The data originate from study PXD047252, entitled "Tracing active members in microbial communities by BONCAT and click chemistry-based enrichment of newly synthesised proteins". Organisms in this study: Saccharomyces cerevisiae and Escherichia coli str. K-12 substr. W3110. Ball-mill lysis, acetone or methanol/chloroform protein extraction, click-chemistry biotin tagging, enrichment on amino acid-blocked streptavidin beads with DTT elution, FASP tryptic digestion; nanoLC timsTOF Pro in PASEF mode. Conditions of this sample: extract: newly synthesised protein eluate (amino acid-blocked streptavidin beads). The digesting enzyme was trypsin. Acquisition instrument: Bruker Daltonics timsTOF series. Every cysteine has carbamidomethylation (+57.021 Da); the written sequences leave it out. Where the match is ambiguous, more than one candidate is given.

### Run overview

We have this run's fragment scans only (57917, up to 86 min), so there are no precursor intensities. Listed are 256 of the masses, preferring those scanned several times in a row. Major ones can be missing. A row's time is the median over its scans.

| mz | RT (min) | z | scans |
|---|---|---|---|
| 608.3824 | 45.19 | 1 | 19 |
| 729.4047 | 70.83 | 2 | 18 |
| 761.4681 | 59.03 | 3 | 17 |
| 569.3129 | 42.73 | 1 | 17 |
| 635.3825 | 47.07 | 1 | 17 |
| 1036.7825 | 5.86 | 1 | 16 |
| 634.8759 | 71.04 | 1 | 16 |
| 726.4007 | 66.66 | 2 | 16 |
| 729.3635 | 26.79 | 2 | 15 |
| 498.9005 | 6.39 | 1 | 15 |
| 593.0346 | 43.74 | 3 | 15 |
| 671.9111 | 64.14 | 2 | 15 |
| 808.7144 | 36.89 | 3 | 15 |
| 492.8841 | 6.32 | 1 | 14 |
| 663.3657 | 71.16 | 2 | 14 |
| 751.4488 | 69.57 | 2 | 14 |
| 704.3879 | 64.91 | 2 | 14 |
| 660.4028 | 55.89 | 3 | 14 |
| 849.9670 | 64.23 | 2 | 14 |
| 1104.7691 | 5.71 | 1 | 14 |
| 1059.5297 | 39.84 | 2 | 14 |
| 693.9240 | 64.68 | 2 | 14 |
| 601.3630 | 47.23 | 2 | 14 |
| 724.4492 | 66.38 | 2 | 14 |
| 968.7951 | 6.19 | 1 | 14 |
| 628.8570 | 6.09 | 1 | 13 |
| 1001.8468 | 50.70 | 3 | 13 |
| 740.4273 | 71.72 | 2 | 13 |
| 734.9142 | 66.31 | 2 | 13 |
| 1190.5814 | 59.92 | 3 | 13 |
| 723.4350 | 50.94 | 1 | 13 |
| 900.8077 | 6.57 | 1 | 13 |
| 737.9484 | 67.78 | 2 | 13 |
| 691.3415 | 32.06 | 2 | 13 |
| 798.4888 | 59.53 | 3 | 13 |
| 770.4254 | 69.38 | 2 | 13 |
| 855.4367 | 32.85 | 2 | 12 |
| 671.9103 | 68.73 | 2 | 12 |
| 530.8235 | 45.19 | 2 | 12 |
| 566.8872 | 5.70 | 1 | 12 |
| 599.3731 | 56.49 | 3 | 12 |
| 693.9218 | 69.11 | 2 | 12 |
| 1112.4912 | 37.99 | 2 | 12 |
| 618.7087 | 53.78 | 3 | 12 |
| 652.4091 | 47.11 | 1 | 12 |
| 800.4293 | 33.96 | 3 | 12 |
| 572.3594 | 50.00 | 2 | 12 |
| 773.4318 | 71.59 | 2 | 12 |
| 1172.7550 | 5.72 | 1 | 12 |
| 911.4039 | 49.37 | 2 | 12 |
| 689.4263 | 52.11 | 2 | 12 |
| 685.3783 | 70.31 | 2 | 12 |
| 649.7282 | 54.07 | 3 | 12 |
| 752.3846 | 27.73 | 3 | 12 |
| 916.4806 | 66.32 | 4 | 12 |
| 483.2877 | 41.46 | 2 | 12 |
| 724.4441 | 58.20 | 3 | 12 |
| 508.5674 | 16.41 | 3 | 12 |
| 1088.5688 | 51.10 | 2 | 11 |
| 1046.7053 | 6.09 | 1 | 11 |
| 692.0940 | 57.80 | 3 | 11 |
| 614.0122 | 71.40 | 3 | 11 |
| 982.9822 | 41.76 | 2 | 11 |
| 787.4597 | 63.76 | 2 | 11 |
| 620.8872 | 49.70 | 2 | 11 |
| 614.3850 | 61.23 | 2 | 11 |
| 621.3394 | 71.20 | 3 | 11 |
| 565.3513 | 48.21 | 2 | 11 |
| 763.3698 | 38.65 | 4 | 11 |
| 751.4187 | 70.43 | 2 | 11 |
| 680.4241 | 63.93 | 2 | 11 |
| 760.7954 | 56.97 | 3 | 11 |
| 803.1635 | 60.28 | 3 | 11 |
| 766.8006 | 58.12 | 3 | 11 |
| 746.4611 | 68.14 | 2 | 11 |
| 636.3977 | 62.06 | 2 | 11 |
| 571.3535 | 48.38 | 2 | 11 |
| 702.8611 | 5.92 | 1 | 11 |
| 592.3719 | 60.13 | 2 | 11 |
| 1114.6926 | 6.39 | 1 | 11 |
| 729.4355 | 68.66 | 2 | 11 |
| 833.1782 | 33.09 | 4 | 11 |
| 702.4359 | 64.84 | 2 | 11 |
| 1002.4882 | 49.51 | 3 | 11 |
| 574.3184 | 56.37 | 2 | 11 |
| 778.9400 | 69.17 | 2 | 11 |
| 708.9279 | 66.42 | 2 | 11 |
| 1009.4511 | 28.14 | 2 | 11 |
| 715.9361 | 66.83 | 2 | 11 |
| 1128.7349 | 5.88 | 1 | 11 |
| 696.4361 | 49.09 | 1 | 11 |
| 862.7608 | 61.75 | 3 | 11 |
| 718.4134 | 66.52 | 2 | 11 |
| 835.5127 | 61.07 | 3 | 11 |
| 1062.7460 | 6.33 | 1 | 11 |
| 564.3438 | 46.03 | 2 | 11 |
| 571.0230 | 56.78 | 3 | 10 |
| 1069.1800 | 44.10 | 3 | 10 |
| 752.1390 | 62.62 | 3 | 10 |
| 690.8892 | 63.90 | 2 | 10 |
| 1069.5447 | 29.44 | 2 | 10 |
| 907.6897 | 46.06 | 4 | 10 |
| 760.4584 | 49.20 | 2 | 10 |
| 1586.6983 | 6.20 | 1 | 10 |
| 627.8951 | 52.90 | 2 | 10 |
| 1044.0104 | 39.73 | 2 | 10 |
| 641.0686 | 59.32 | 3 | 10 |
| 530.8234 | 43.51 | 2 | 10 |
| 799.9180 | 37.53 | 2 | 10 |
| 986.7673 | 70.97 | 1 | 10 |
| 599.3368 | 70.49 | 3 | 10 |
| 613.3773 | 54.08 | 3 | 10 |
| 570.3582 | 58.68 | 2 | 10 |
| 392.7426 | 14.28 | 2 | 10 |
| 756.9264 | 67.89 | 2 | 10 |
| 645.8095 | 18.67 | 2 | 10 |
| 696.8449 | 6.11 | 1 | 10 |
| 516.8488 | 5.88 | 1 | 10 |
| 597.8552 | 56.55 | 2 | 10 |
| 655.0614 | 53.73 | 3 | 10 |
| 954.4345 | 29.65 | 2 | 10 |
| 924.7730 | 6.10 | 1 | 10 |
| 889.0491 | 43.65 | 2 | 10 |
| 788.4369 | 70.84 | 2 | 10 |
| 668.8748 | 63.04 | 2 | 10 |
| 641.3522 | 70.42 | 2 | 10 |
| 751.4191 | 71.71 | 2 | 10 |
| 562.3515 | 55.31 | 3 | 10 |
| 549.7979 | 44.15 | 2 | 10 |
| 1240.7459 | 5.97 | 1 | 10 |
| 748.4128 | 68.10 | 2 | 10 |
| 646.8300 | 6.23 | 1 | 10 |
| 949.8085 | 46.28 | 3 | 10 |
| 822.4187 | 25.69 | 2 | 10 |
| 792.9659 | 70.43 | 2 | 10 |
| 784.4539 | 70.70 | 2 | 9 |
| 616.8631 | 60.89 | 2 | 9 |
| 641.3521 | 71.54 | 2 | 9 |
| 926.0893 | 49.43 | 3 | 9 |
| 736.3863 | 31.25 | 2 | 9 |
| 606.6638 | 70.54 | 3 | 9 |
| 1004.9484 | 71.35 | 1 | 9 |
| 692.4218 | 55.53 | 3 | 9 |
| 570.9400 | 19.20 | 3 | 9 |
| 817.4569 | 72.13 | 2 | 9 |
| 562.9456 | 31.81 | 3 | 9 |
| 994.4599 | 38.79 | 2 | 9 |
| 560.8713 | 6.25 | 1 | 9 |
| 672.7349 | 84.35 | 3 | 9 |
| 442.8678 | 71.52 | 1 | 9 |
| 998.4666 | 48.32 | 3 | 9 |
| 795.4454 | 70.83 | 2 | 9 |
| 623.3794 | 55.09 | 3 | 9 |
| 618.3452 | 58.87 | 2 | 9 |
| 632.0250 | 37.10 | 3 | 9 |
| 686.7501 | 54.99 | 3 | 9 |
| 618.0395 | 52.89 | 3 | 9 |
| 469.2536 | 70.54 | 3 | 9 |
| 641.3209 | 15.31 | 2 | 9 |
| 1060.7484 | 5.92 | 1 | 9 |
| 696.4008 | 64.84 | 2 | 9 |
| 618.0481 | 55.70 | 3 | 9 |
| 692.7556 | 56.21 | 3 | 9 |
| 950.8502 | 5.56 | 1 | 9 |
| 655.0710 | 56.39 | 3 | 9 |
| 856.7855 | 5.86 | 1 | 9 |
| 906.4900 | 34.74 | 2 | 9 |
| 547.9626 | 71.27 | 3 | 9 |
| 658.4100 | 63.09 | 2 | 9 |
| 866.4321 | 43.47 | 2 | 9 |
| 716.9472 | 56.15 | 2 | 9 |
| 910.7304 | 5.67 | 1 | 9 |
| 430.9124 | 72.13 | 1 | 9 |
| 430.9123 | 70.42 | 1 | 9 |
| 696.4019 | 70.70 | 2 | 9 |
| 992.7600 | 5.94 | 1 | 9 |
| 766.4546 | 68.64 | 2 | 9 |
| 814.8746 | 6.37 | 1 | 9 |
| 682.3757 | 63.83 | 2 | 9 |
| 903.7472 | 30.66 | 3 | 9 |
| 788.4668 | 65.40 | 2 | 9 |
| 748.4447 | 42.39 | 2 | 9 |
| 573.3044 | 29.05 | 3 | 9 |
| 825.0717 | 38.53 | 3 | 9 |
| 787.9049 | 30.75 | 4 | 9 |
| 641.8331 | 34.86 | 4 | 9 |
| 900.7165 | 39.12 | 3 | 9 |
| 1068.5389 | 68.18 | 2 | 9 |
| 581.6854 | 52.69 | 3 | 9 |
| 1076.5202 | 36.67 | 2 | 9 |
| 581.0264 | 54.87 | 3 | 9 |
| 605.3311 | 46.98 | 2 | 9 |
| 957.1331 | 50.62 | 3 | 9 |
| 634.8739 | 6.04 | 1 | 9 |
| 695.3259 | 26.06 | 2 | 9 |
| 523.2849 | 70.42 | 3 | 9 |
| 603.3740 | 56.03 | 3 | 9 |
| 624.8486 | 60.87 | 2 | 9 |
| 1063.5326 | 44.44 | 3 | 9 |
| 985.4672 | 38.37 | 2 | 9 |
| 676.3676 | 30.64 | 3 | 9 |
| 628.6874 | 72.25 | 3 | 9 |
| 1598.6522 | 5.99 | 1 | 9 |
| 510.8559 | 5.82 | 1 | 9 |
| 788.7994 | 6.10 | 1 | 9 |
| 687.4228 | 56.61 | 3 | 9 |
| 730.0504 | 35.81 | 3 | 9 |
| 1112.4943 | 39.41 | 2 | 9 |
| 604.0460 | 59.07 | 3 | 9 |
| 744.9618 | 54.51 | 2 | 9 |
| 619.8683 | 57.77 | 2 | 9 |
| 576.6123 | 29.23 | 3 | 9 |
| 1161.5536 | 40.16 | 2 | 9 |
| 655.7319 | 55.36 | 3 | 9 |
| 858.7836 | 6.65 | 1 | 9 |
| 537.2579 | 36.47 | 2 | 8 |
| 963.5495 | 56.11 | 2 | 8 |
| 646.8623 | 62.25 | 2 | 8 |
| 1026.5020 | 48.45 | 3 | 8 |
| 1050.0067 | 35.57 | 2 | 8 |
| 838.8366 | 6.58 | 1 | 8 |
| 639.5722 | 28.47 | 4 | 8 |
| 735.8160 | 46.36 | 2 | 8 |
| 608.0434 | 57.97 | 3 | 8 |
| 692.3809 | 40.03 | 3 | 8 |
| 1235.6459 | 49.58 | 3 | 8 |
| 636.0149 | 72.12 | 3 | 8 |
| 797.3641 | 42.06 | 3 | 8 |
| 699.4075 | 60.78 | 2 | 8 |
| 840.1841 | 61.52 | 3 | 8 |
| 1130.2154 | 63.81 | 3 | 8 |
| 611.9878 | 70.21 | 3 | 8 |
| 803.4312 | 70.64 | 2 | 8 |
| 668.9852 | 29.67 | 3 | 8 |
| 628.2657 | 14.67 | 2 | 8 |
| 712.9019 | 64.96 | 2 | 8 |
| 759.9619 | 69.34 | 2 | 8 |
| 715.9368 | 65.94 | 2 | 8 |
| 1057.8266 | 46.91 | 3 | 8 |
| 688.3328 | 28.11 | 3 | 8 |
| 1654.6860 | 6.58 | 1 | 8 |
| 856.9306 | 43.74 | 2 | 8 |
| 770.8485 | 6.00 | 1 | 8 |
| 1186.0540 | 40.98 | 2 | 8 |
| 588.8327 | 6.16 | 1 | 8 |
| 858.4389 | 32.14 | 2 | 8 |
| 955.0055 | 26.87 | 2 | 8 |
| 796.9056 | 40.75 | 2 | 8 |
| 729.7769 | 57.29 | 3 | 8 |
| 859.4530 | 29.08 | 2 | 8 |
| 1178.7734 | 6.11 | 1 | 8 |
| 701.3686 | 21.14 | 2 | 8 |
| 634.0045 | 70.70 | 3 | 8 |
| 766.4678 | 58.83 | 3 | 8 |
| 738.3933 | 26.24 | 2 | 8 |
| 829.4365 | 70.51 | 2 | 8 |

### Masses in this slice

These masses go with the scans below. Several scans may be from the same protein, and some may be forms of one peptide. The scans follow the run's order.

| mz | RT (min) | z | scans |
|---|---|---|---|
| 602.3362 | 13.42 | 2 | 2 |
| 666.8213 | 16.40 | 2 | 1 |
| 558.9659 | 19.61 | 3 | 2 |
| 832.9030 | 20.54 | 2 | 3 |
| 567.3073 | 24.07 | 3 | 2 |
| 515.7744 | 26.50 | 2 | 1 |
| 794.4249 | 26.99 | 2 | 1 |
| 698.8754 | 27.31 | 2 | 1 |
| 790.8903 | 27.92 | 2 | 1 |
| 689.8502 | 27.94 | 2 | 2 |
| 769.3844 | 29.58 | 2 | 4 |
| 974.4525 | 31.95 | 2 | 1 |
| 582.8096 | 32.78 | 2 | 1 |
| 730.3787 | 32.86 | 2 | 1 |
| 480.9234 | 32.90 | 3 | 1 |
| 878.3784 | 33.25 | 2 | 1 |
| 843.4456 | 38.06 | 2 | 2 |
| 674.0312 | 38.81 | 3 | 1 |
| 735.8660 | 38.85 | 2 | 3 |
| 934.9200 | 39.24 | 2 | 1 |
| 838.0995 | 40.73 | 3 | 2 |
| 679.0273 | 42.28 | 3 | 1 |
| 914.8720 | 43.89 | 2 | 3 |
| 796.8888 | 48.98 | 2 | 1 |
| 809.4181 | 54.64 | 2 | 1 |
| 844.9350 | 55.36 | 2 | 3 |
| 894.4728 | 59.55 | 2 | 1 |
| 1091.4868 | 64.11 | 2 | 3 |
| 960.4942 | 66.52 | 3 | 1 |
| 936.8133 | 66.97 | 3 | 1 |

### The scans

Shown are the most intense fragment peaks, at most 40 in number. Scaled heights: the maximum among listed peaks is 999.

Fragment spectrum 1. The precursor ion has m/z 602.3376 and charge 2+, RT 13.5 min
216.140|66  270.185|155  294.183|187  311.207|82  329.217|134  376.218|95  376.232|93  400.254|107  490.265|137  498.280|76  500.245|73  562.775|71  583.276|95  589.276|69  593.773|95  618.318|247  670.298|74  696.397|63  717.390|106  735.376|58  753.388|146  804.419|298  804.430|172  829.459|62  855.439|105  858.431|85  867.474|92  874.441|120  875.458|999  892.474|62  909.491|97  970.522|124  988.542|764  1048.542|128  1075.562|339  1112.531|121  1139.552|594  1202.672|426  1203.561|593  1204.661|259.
Assignments: 376.218 y3+ +TQK, 490.265 y4+ +N, 618.318 y5+ +Q, 717.390 y6+ +V, 804.419 y7+ +S, 875.458 y8+ +A, 988.542 y9+ +I, 329.217 b3+ +SKI, 400.254 b4+ +A, 858.431 y8-NH3+, 970.522 y9-H2O+, 311.207 b3-H2O+, 696.397 b7-H2O+
Rank 1: SKIASVQNTQK (near certain, 99%)

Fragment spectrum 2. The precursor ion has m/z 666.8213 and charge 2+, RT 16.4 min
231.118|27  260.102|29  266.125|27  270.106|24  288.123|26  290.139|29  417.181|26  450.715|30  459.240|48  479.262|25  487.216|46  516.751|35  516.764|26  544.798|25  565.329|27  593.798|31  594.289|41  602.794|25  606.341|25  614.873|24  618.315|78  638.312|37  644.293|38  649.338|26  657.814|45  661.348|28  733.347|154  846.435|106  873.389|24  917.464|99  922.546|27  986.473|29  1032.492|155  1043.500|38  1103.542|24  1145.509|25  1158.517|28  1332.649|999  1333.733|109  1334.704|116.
Assignments: 618.315 y5+, 733.347 y6+ +D, 846.435 y7+ +I, 917.464 y8+ +A, 459.240 y8++, 1032.492 y9+ +D, 516.751 y9++, 1103.542 y10+ +A, 602.794 y11++ +T, 638.312 y12++ +A, 487.216 b6+, 1043.500 b11+, 1158.517 b12+ +D, 593.798 y11-H2O++, 594.289 y11-NH3++, 657.814 prec-H2O++
Rank 1: GATADAIDKAEDR (near certain, 99%)

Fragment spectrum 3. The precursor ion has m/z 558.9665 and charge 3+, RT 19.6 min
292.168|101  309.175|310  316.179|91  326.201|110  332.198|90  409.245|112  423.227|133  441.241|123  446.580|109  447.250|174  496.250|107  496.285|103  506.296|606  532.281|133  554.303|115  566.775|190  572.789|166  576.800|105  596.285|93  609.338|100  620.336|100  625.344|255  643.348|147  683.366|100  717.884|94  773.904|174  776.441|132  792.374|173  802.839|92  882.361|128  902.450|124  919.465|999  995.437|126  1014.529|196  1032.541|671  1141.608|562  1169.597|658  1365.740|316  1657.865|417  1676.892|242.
Assignments: 409.245 y3+ +VYK, 506.296 y4+ +P, 643.348 y5+ +H, 773.904 y12++, 919.465 b7+, 1032.541 b8+ +L, 1169.597 b9+ +H, 1365.740 b11+ +PV, 683.366 b11++, 572.789 y9-H2O++, 496.285 b4-NH3+, 902.450 b7-NH3+, 1014.529 b8-H2O+, 576.800 b9-NH3++, 1141.608 a9+
Rank 1: KLRDQYDLHPVYK (near certain, 99%)

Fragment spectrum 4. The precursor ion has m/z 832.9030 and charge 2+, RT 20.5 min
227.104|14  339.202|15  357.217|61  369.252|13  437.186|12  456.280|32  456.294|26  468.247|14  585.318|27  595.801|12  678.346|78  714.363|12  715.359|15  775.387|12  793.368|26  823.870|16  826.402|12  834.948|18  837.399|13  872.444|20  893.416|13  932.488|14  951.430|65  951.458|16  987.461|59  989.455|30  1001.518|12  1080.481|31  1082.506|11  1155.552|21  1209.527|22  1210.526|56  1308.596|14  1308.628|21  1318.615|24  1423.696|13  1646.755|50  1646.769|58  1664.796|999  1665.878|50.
Assignments: -
Rank 1: not identified

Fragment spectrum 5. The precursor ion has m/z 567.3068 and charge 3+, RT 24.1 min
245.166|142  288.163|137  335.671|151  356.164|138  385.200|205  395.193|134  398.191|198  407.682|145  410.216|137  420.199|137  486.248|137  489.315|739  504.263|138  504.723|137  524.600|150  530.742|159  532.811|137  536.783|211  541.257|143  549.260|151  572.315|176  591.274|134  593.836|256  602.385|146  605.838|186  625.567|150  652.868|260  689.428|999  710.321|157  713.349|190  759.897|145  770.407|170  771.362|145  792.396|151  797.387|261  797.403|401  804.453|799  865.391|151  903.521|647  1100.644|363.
Assignments: 489.315 y4+, 602.385 y5+ +I, 689.428 y6+ +S, 804.453 y7+ +D, 903.521 y8+ +V, 593.836 y11++ +SPV, 797.387 b7+, 541.257 b10-NH3++
Rank 1: FQTHSPVVDSISVKR (very likely, 90%)

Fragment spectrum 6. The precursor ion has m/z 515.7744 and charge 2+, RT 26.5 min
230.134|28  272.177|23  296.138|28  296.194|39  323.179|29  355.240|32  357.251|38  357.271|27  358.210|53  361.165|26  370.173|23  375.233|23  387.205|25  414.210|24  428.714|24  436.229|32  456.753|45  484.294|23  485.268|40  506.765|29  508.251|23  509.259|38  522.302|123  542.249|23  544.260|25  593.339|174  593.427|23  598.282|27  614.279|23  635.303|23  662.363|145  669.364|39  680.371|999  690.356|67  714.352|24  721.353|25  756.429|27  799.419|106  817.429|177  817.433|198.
Assignments: 375.233 y3+ +TVR, 522.302 y4+ +F, 593.339 y5+ +A, 680.371 y6+ +S, 817.433 y7+ +H, 428.714 b8++, 358.210 y3-NH3+, 662.363 y6-H2O+, 799.419 y7-H2O+, 456.753 y8-H2O++, 323.179 a3+, 506.765 prec-H2O++
Rank 1: (carb)-GLHSAFTVR (very likely, 85%)

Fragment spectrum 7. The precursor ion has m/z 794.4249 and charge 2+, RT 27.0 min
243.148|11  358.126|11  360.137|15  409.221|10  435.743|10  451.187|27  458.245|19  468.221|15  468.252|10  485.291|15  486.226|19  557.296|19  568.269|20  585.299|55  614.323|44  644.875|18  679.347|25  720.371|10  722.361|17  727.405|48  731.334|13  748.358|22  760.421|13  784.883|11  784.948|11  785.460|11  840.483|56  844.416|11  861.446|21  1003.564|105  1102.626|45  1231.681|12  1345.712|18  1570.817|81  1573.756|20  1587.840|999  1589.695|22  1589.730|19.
Assignments: 485.291 y4+, 614.323 y5+ +E, 727.405 y6+ +I, 840.483 y7+ +L, 1003.564 y8+ +Y, 1102.626 y9+ +V, 1231.681 y10+ +E, 1345.712 y11+ +N, 243.148 b2+ +KN, 486.226 b4+ +NE, 585.299 b5+ +V, 748.358 b6+ +Y, 861.446 b7+ +L, 468.252 y4-NH3+, 468.221 b4-H2O+, 568.269 b5-NH3+, 731.334 b6-NH3+, 844.416 b7-NH3+, 720.371 a6+, 1587.840 prec+
Rank 1: KNNEVYLIEVNPR (near certain, 99%)

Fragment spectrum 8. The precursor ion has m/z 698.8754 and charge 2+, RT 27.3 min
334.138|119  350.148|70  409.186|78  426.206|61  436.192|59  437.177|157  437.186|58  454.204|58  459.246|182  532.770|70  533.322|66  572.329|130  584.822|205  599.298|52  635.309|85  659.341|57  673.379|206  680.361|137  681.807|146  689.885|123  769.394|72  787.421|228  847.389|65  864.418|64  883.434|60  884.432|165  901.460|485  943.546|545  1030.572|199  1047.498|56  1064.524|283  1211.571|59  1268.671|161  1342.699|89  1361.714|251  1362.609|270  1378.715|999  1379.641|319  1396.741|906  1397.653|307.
Assignments: 533.322 y5+, 943.546 y9+, 1030.572 y10+ +S, 1268.671 y12+ +TH, 454.204 b4+, 864.418 b8+, 1064.524 b10+ +SI, 532.770 b10++, 350.148 b3-NH3+, 436.192 b4-H2O+, 437.177 b4-NH3+, 847.389 b8-NH3+, 1047.498 b10-NH3+, 426.206 a4+, 1396.741 prec+
Rank 1: QTHSPVVDSISVK (very likely, 90%)

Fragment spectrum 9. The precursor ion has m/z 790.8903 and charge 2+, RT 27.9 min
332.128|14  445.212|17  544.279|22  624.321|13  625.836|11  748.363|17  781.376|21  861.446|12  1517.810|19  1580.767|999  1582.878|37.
Assignments: 332.128 b3+ +AME, 445.212 b4+ +I, 544.279 b5+ +V, 1580.767 prec+
Rank 1: AMEIVYDEADLRR (very likely, 90%)

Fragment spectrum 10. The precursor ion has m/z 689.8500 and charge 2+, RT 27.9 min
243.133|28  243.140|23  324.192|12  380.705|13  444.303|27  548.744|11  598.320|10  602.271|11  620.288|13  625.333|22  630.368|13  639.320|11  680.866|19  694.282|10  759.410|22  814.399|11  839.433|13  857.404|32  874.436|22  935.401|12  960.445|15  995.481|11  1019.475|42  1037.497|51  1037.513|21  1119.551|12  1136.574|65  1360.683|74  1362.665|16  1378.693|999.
Assignments: 444.303 y3+ +LRR, 630.368 y5+ +AD, 759.410 y6+ +E, 874.436 y7+ +D, 1037.497 y8+ +Y, 1136.574 y9+ +V, 625.333 y10++ +I, 243.133 b2+ +EI, 620.288 b5+ +VYD, 935.401 b8+ +EAD, 857.404 y7-NH3+, 1019.475 y8-H2O+, 1119.551 y9-NH3+, 324.192 b3-H2O+, 602.271 b5-H2O+, 1378.693 prec+
Rank 1: EIVYDEADLRR (near certain, 99%)

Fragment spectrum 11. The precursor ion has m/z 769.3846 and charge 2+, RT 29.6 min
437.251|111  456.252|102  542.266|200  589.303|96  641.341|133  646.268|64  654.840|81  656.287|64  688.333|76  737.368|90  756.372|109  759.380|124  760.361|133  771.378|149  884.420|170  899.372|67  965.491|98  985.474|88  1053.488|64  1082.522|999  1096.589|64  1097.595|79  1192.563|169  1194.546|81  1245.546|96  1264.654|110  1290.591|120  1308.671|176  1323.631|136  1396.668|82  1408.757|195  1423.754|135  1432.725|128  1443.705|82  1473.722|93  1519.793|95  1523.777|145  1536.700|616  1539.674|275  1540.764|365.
Assignments: 437.251 y3+ +VYR, 641.341 y5+ +GF, 756.372 y6+ +D, 884.420 y7+ +Q, 985.474 y8+ +T, 1082.522 y9+ +P, 456.252 b4+, 1192.563 y10-H2O+
Rank 1: VLDQPTQDGFVYR (near certain, 99%)

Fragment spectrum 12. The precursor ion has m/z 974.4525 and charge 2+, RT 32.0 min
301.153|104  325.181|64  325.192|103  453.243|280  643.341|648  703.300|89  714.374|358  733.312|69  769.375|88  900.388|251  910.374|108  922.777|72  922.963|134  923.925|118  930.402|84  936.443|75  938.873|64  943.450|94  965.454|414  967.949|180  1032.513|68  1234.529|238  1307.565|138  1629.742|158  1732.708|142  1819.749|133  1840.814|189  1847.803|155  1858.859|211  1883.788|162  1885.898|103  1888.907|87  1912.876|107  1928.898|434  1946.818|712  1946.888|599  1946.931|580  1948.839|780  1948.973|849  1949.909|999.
Assignments: 643.341 y6+, 714.374 y7+ +A, 1234.529 b14+, 1629.742 b18+, 1858.859 b20+ +QT, 301.153 y3-H2O+, 703.300 b8-NH3+, 965.454 prec-H2O++, 453.243 int PNIQ
Rank 1: YGASAGNVGDEGGVAPNIQTA (toss-up, 60%)

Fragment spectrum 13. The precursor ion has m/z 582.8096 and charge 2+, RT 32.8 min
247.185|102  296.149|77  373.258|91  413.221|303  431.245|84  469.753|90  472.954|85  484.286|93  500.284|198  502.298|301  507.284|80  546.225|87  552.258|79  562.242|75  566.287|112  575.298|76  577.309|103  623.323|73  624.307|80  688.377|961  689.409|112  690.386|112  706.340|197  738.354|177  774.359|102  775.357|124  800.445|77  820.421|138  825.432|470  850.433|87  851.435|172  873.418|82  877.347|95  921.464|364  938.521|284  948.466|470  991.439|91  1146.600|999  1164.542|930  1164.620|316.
Assignments: 373.258 y3+ +VVR, 502.298 y4+ +E, 688.377 y5+ +W, 825.432 y6+ +H, 413.221 y6++, 938.521 y7+ +I, 484.286 y4-H2O+, 774.359 b6-H2O+, 873.418 b7-H2O+, 1164.620 prec+, 552.258 int HWEV
Rank 1: EPIHWEVVR (near certain, 99%)

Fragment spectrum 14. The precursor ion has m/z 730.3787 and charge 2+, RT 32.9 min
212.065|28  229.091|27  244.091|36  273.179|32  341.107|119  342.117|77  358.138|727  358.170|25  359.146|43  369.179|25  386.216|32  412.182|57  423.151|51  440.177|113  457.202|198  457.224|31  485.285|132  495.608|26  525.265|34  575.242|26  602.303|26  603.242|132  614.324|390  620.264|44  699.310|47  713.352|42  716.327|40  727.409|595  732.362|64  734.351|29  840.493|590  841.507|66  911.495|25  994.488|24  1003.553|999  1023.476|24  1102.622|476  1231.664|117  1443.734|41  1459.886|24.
Compared with scan 7, this peptide measures about 128.09 Da lighter. The peaks in common include that scan's y4+, y5+, y6+, y7+, y8+, y9+ and y10+. Shifted by that mass: scan 7's b4+ to 358.138 (b3+ here), b5+ to 457.202 (b4+ here), b6+ to 620.264 (b5+ here).
Assignments: 386.216 y3+ +NPR, 485.285 y4+ +V, 614.324 y5+ +E, 727.409 y6+ +I, 840.493 y7+ +L, 1003.553 y8+ +Y, 1102.622 y9+ +V, 1231.664 y10+ +E, 229.091 b2+ +NN, 358.138 b3+ +E, 457.202 b4+ +V, 620.264 b5+ +Y, 212.065 b2-NH3+, 341.107 b3-NH3+, 440.177 b4-NH3+, 603.242 b5-NH3+, 716.327 b6-NH3+, 244.091 int NE
Rank 1: NNEVYLIEVNPR (near certain, 99%)

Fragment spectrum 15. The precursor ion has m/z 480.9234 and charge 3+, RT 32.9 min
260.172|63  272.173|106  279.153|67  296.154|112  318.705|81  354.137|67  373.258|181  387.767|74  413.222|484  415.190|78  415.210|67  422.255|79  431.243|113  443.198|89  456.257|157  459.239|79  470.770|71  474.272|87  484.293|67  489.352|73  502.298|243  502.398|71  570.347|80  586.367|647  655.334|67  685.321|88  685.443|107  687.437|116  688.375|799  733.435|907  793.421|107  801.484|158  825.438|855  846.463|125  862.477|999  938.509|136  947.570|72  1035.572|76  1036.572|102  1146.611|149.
Relative to scan 13, the neutral mass is about 276.14 Da heavier. Recurring here: that scan's y3+, y4+, y5+, y6+, y6++ and y7+.
Assignments: 373.258 y3+ +VVR, 502.298 y4+ +E, 688.375 y5+ +W, 825.438 y6+ +H, 413.222 y6++, 938.509 y7+ +I, 1035.572 y8+ +P, 484.293 y4-H2O+, 1146.611 y9-H2O+
Rank 1: YIEPIHWEVVR (near certain, 99%)

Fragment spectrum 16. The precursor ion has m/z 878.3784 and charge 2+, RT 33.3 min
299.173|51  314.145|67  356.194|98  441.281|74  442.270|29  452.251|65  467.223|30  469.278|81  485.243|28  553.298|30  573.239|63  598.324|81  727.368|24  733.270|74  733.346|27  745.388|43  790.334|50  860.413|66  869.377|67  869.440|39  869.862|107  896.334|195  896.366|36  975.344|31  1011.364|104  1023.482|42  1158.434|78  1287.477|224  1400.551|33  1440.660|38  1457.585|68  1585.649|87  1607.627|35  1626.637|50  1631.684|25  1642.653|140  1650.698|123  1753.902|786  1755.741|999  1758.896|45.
Assignments: 314.145 y3+ +HAS, 573.239 y5+ +CV, 733.270 y6+ +C, 896.334 y7+ +Y, 1011.364 y8+ +D, 1158.434 y9+ +F, 1287.477 y10+ +E, 1400.551 y11+ +I, 1457.585 y12+ +G, 1585.649 y13+ +Q, 1642.653 y14+ +G, 299.173 b3+ +IGQ, 356.194 b4+ +G, 469.278 b5+ +I, 598.324 b6+ +E, 745.388 b7+ +F, 860.413 b8+ +D, 1023.482 b9+ +Y, 790.334 b13++, 1650.698 b14+ +A, 452.251 b5-NH3+, 727.368 b7-H2O+, 441.281 a5+, 869.377 prec-H2O++, 869.862 prec-NH3++, 1755.741 prec+
Rank 1: IGQGIEFDYCCVHAS (near certain, 99%)

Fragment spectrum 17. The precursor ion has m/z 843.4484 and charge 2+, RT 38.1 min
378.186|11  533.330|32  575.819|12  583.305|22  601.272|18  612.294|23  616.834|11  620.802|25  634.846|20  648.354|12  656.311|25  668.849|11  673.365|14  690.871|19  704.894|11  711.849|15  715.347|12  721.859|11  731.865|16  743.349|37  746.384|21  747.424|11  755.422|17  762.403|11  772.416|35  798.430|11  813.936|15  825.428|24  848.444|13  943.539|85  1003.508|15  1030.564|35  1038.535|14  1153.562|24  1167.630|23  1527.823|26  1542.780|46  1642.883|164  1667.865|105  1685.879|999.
Against scan 8, this peptide measures about 289.15 Da heavier. Shared peaks include scan 8's y5+, y9+ and y10+. Shifted by that mass: that scan's b4+ to 743.349 (b6+ here), b8+ to 1153.562 (b10+ here).
Assignments: 533.330 y5+, 648.354 y6+ +D, 747.424 y7+ +V, 943.539 y9+ +PV, 1030.564 y10+ +S, 1167.630 y11+ +H, 634.846 y12++ +T, 772.416 y14++ +FQ, 656.311 b5+, 743.349 b6+ +S, 1038.535 b9+ +PVV, 1153.562 b10+ +D, 620.802 b11++ +S, 575.819 y11-NH3++, 612.294 b11-NH3++, 711.849 b13-H2O++, 715.347 a6+, 1685.879 prec+
Rank 1: (carb)-VFQTHSPVVDSISVK (very likely, 85%)

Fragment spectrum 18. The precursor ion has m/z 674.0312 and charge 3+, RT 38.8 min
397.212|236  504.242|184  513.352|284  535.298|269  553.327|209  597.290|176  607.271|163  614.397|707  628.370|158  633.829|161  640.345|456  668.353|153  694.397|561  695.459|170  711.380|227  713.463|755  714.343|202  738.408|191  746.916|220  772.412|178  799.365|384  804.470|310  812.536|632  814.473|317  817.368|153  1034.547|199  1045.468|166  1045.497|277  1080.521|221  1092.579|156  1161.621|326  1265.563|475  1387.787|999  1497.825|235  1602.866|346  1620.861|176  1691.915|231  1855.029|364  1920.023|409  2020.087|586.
Assignments: 513.352 y4+, 614.397 y5+ +T, 713.463 y6+ +V, 812.536 y7+ +V, 1387.787 y12+, 694.397 y12++, 640.345 y17+++, 504.242 b5+, 817.368 b8+ +EPS, 695.459 y6-H2O+, 799.365 b8-H2O+, 668.353 prec-NH3+++
Rank 1: TPASFEPSIDYVVTKIPR (very likely, 90%)

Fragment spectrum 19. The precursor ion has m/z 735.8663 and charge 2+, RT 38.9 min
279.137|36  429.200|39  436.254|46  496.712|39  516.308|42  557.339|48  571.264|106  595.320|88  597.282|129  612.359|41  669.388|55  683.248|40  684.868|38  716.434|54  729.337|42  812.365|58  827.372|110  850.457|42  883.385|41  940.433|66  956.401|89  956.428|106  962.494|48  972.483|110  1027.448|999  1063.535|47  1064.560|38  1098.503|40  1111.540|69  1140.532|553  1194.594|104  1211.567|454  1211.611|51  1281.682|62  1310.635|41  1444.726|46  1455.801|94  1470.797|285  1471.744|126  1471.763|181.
Assignments: 827.372 b8+, 1027.448 b10+ +EA, 1140.532 b11+ +L, 1211.567 b12+ +A, 1310.635 b13+ +V, 597.282 b12-H2O++
Rank 1: SGIAHTMEEALAVAA (very likely, 85%)

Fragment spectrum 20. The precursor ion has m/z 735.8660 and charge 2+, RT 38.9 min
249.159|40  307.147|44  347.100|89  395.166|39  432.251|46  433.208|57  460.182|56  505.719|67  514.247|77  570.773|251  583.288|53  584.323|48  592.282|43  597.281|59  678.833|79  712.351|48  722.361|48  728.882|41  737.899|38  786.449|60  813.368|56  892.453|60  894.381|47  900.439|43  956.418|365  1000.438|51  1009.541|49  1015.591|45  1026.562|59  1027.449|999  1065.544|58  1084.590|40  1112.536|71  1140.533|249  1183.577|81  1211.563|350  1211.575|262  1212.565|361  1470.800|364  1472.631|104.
Same precursor as scan 19 and at about the same time. Shared peaks include scan 19's b10+, b11+ and b12+.
Assignments: 956.418 b9+, 1027.449 b10+ +A, 1140.533 b11+ +L, 570.773 b11++, 1211.575 b12+ +A, 597.281 b12-H2O++, 1112.536 a11+, 1183.577 a12+
Rank 1: SGIAHTMEEALAVAA (likely, 65%)

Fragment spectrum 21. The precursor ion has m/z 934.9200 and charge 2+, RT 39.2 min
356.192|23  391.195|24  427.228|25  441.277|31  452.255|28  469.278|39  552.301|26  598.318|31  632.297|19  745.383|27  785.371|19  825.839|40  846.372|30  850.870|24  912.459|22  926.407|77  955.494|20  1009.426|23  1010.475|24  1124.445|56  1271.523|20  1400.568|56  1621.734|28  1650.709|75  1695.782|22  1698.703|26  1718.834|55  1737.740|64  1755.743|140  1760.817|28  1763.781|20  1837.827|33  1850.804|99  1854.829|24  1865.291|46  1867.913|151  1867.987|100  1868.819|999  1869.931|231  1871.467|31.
Relative to scan 16, this peptide measures about 113.08 Da heavier. Shared peaks include scan 16's b4+, b5+, b6+, b7+ and b14+. Shifted by that mass: scan 16's y3+ to 427.228 (y4+ here), y6+ to 846.372 (y7+ here), y7+ to 1009.426 (y8+ here), y8+ to 1124.445 (y9+ here), y9+ to 1271.523 (y10+ here).
Assignments: 427.228 y4+, 846.372 y7+ +CCV, 1009.426 y8+ +Y, 1124.445 y9+ +D, 1271.523 y10+ +F, 1400.568 y11+ +E, 1698.703 y14+ +QGI, 1755.743 y15+ +G, 356.192 b4+, 469.278 b5+ +I, 598.318 b6+ +E, 745.383 b7+ +F, 1650.709 b14+, 1737.740 b15+ +S, 452.255 b5-NH3+, 926.407 prec-NH3++, 1868.819 prec+
Rank 1: IGQGIEFDYCCVHASL (near certain, 99%)

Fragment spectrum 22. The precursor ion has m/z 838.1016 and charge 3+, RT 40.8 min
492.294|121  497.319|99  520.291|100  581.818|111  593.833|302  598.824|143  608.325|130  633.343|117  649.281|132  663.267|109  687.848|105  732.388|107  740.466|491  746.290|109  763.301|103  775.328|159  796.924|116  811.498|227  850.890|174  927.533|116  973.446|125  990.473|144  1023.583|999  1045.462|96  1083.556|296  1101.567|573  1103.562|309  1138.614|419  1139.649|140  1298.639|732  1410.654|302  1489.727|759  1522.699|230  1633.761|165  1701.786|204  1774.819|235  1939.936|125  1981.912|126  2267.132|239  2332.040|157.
Assignments: -
Rank 1: unassigned

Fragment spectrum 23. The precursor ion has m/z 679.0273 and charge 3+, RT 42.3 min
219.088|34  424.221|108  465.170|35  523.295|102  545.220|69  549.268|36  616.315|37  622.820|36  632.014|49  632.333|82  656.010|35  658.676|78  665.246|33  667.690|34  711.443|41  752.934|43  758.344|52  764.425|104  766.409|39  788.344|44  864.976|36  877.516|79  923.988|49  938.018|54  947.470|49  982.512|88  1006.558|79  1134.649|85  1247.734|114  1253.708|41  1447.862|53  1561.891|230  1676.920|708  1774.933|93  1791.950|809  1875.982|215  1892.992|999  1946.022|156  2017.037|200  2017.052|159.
Assignments: 424.221 y3+ +YNK, 523.295 y4+ +V, 764.425 y6+ +QL, 877.516 y7+ +L, 1006.558 y8+ +E, 1134.649 y9+ +K, 1247.734 y10+ +I, 1447.862 y12+ +SL, 752.934 y13++ +G, 1561.891 y14+ +G, 1676.920 y15+ +N(deam), 1791.950 y16+ +D, 1892.992 y17+ +T, 982.512 y18++ +A, 788.344 b9+, 1774.933 b17+, 1875.982 y17-NH3+, 1946.022 y18-H2O+
Rank 1: AATDN(deam)GGSLIKELQLVYNK (very likely, 90%)

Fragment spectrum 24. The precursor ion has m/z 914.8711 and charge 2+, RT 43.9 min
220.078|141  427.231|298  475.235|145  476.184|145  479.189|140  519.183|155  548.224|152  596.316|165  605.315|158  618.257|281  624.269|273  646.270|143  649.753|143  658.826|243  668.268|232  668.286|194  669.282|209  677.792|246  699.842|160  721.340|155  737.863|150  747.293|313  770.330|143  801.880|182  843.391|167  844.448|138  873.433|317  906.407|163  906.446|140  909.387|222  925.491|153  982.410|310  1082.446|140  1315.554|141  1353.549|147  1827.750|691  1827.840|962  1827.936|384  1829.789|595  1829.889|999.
Assignments: 1082.446 y9+, 476.184 b4+, 618.257 b6+ +AA, 747.293 b7+ +E, 1353.549 b13+
Rank 1: VDTCAAEFATDTAYMY (likely, 75%)

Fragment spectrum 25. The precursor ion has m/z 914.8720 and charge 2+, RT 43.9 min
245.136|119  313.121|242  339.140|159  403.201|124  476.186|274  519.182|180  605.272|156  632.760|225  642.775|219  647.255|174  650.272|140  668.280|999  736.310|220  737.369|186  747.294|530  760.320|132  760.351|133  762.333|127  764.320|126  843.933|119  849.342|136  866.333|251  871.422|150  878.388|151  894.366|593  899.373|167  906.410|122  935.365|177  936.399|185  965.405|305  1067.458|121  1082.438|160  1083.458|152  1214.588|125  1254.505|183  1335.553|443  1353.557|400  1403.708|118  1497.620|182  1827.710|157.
Assignments: 313.121 y2+ +MY, 935.365 y8+, 1082.438 y9+ +F, 476.186 b4+, 747.294 b7+ +AAE, 894.366 b8+ +F, 965.405 b9+ +A, 1353.557 b13+, 1335.553 b13-H2O+
Rank 1: VDTCAAEFATDTAYMY (very likely, 85%)

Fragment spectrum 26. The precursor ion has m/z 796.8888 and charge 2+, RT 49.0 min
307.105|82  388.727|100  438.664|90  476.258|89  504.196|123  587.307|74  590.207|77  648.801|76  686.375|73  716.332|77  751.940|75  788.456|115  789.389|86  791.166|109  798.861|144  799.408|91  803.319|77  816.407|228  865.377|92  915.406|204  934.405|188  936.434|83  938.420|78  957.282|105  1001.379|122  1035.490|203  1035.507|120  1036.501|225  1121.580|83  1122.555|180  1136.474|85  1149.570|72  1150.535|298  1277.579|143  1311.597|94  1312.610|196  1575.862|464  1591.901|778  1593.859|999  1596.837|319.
Assignments: -
Rank 1: unassigned

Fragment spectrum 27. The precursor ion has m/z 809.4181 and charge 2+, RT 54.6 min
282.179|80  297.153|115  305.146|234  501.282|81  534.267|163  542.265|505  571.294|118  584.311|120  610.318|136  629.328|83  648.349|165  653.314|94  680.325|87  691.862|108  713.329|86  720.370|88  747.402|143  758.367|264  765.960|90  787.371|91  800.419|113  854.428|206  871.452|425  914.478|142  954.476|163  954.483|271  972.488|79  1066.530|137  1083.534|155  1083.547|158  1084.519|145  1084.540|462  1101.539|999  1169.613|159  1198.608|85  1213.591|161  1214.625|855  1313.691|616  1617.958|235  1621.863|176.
Assignments: 305.146 y4+, 629.328 b6+, 758.367 b7+ +E, 871.452 b8+ +L, 972.488 b9+ +T, 1101.539 b10+ +E, 1214.625 b11+ +I, 1313.691 b12+ +V, 854.428 b8-NH3+, 954.483 b9-H2O+, 1083.534 b10-H2O+, 1084.519 b10-NH3+, 800.419 prec-H2O++
Rank 1: QASITQELTEIVSGAA (very likely, 90%)

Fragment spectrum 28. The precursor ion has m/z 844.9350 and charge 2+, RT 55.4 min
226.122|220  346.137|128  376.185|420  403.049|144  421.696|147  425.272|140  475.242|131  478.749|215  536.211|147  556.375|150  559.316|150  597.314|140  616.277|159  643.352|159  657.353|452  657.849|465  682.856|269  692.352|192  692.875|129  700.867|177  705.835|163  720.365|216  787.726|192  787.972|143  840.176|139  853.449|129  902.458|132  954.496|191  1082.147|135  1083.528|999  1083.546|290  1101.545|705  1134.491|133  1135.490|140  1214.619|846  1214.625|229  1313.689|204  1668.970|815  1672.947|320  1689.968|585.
Relative to scan 27, the neutral mass is about 71.03 Da heavier. Recurring here: that scan's b10+, b11+ and b12+. Shifted by that mass: scan 27's y4+ to 376.185 (y5+ here).
Assignments: 376.185 y5+, 475.242 y6+ +V, 1101.545 b10+, 1214.625 b11+ +I, 1313.689 b12+ +V, 853.449 b8-H2O+, 954.496 b9-H2O+, 1083.528 b10-H2O+
Rank 1: QASITQELTEIVSGAAA (toss-up, 60%)

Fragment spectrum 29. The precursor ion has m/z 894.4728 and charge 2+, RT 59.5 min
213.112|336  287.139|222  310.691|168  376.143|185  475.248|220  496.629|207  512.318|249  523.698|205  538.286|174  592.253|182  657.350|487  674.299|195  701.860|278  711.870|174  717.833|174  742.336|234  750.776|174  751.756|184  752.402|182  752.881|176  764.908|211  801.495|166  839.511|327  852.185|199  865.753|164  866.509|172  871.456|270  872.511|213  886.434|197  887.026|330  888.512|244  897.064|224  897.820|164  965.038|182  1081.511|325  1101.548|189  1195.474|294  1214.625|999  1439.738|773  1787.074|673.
Compared with scan 27, this peptide measures about 170.11 Da heavier. Shared peaks include that scan's b8+, b10+ and b11+. Moved by the same mass: scan 27's y4+ to 475.248 (y6+ here).
Assignments: 475.248 y6+, 287.139 b3+ +QAS, 871.456 b8+, 1101.548 b10+ +TE, 1214.625 b11+ +I, 1439.738 b14-H2O+
Rank 1: QASITQELTEIVSGAAAV (very likely, 90%)

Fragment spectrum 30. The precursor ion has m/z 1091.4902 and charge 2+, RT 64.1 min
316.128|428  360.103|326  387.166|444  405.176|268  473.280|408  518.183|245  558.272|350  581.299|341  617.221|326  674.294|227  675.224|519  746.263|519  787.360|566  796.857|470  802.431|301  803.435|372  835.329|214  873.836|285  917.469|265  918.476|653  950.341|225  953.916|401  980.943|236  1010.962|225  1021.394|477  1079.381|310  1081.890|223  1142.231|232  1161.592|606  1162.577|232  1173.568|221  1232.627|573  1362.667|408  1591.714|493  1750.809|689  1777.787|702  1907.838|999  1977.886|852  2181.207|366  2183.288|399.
Assignments: 405.176 y3+ +EAW, 950.341 y7+, 1021.394 y8+ +A, 473.280 b4+, 802.431 b7+ +SIE, 917.469 b8+ +D, 1161.592 b10+ +PF, 1232.627 b11+ +A, 1591.714 b14+ +EDD, 1777.787 b15+ +W, 1977.886 b17+ +EA, 387.166 y3-H2O+, 360.103 int EDD
Rank 1: YPIVSIEDPFAEDDWEAW (very likely, 90%)

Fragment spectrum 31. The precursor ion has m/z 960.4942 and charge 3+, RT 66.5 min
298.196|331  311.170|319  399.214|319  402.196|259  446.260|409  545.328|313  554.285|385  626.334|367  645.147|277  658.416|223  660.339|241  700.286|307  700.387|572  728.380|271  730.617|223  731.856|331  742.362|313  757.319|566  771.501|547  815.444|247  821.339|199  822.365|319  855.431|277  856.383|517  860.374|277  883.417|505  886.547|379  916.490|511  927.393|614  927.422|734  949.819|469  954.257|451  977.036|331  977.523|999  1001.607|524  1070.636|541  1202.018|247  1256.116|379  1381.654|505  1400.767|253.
Assignments: 446.260 y4+, 545.328 y5+ +V, 658.416 y6+ +I, 771.501 y7+ +L, 1070.636 y10+ +ALD, 700.387 y13++ +AEE, 977.036 y18++, 700.286 b8+, 757.319 b9+ +G, 856.383 b10+ +V, 927.422 b11+ +A
Rank 1: AGNVGDEGGVAPNIQTAEEALDLIVDAIK (very likely, 90%)

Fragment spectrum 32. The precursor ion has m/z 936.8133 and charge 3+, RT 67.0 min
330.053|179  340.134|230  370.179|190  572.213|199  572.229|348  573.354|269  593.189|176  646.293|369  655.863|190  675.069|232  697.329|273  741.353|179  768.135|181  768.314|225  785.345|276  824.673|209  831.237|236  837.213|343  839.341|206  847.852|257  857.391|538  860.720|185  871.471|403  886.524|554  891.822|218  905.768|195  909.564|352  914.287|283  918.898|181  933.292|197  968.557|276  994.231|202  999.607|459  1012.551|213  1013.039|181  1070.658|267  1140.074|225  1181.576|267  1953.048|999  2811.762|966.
Assignments: 886.524 y8+, 999.607 y9+ +L, 1070.658 y10+ +A, 871.471 y16++, 1953.048 y18+ +PN, 1012.551 y19++ +A, 572.229 b6+, 785.345 b9+ +GGV, 655.863 y12-H2O++, 768.314 b9-NH3+, 839.341 b10-NH3+
Rank 1: GNVGDEGGVAPNIQTAEEALDLIVDAIK (very likely, 90%)

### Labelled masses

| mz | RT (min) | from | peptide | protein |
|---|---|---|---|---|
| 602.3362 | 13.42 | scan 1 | SKIASVQNTQK | atpG |
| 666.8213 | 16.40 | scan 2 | GATADAIDKAEDR | carB |
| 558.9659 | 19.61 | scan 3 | KLRDQYDLHPVYK | carB |
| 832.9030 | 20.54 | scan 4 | not assigned | - |
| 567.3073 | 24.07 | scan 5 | FQTHSPVVDSISVKR | rplS |
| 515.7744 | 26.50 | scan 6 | (carb)-GLHSAFTVR | rplS |
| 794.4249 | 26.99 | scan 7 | KNNEVYLIEVNPR | carB |
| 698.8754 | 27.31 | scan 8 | QTHSPVVDSISVK | rplS |
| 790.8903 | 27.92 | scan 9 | AMEIVYDEADLRR | carB |
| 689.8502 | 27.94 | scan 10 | EIVYDEADLRR | carB |
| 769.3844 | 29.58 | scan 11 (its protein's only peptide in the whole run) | VLDQPTQDGFVYR | glnE (rests on one peptide) |
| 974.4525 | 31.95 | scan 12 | YGASAGNVGDEGGVAPNIQTA (uncertain) | ENO2 (or a close relative), if the peptide is right |
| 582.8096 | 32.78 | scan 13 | EPIHWEVVR | carB |
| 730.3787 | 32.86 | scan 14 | NNEVYLIEVNPR | carB |
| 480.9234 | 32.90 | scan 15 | YIEPIHWEVVR | carB |
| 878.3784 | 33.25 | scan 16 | IGQGIEFDYCCVHAS | carB |
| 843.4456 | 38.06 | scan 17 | (carb)-VFQTHSPVVDSISVK | rplS |
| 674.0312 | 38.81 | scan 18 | TPASFEPSIDYVVTKIPR | carB |
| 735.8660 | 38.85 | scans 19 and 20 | SGIAHTMEEALAVAA | carB |
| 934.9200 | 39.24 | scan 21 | IGQGIEFDYCCVHASL | carB |
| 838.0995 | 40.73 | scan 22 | not assigned | - |
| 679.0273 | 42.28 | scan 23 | AATDN(deam)GGSLIKELQLVYNK | atpG |
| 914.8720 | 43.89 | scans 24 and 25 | VDTCAAEFATDTAYMY | carB |
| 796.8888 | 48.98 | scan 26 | not assigned | - |
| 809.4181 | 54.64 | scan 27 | QASITQELTEIVSGAA | atpG |
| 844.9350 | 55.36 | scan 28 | QASITQELTEIVSGAAA (uncertain) | atpG, if the peptide is right |
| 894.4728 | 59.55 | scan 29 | QASITQELTEIVSGAAAV | atpG |
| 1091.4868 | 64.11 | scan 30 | YPIVSIEDPFAEDDWEAW | ENO2 (or a close relative) |
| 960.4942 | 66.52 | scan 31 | AGNVGDEGGVAPNIQTAEEALDLIVDAIK | ENO2 (or a close relative) |
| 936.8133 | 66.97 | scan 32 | GNVGDEGGVAPNIQTAEEALDLIVDAIK | ENO2 (or a close relative) |

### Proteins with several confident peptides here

- Scans 1, 23, 27 and 29: 4 peptides of ATP synthase gamma chain (atpG, P0ABA8). These scans cover residues 9-19, 249-267 and 270-287 of its 287 residues. Scan 28 may belong here too.
- Scans 2, 3, 7, 9, 10, 13, 14, 15, 16, 18, 19, 21 and 25: 13 peptides of Carbamoyl phosphate synthase large chain (carB, P00968). These scans cover residues 65-75, 117-129, 146-160, 344-361, 515-527, 529-544, 572-587, 724-736 and 833-845 of its 1073 residues. Scans 20 and 24 may belong here too.
- Scans 5, 6, 8 and 17: 4 peptides of Large ribosomal subunit protein bL19 (rplS, P0A7K8). These scans cover residues 54-62 and 73-88 of its 115 residues.
- Scans 30, 31 and 32: 3 peptides of Enolase 2 (ENO2, P00925, Saccharomyces cerevisiae). These scans cover residues 206-234 and 290-307 of its 437 residues. Each could also come from a close relative. Scan 12 may belong here too.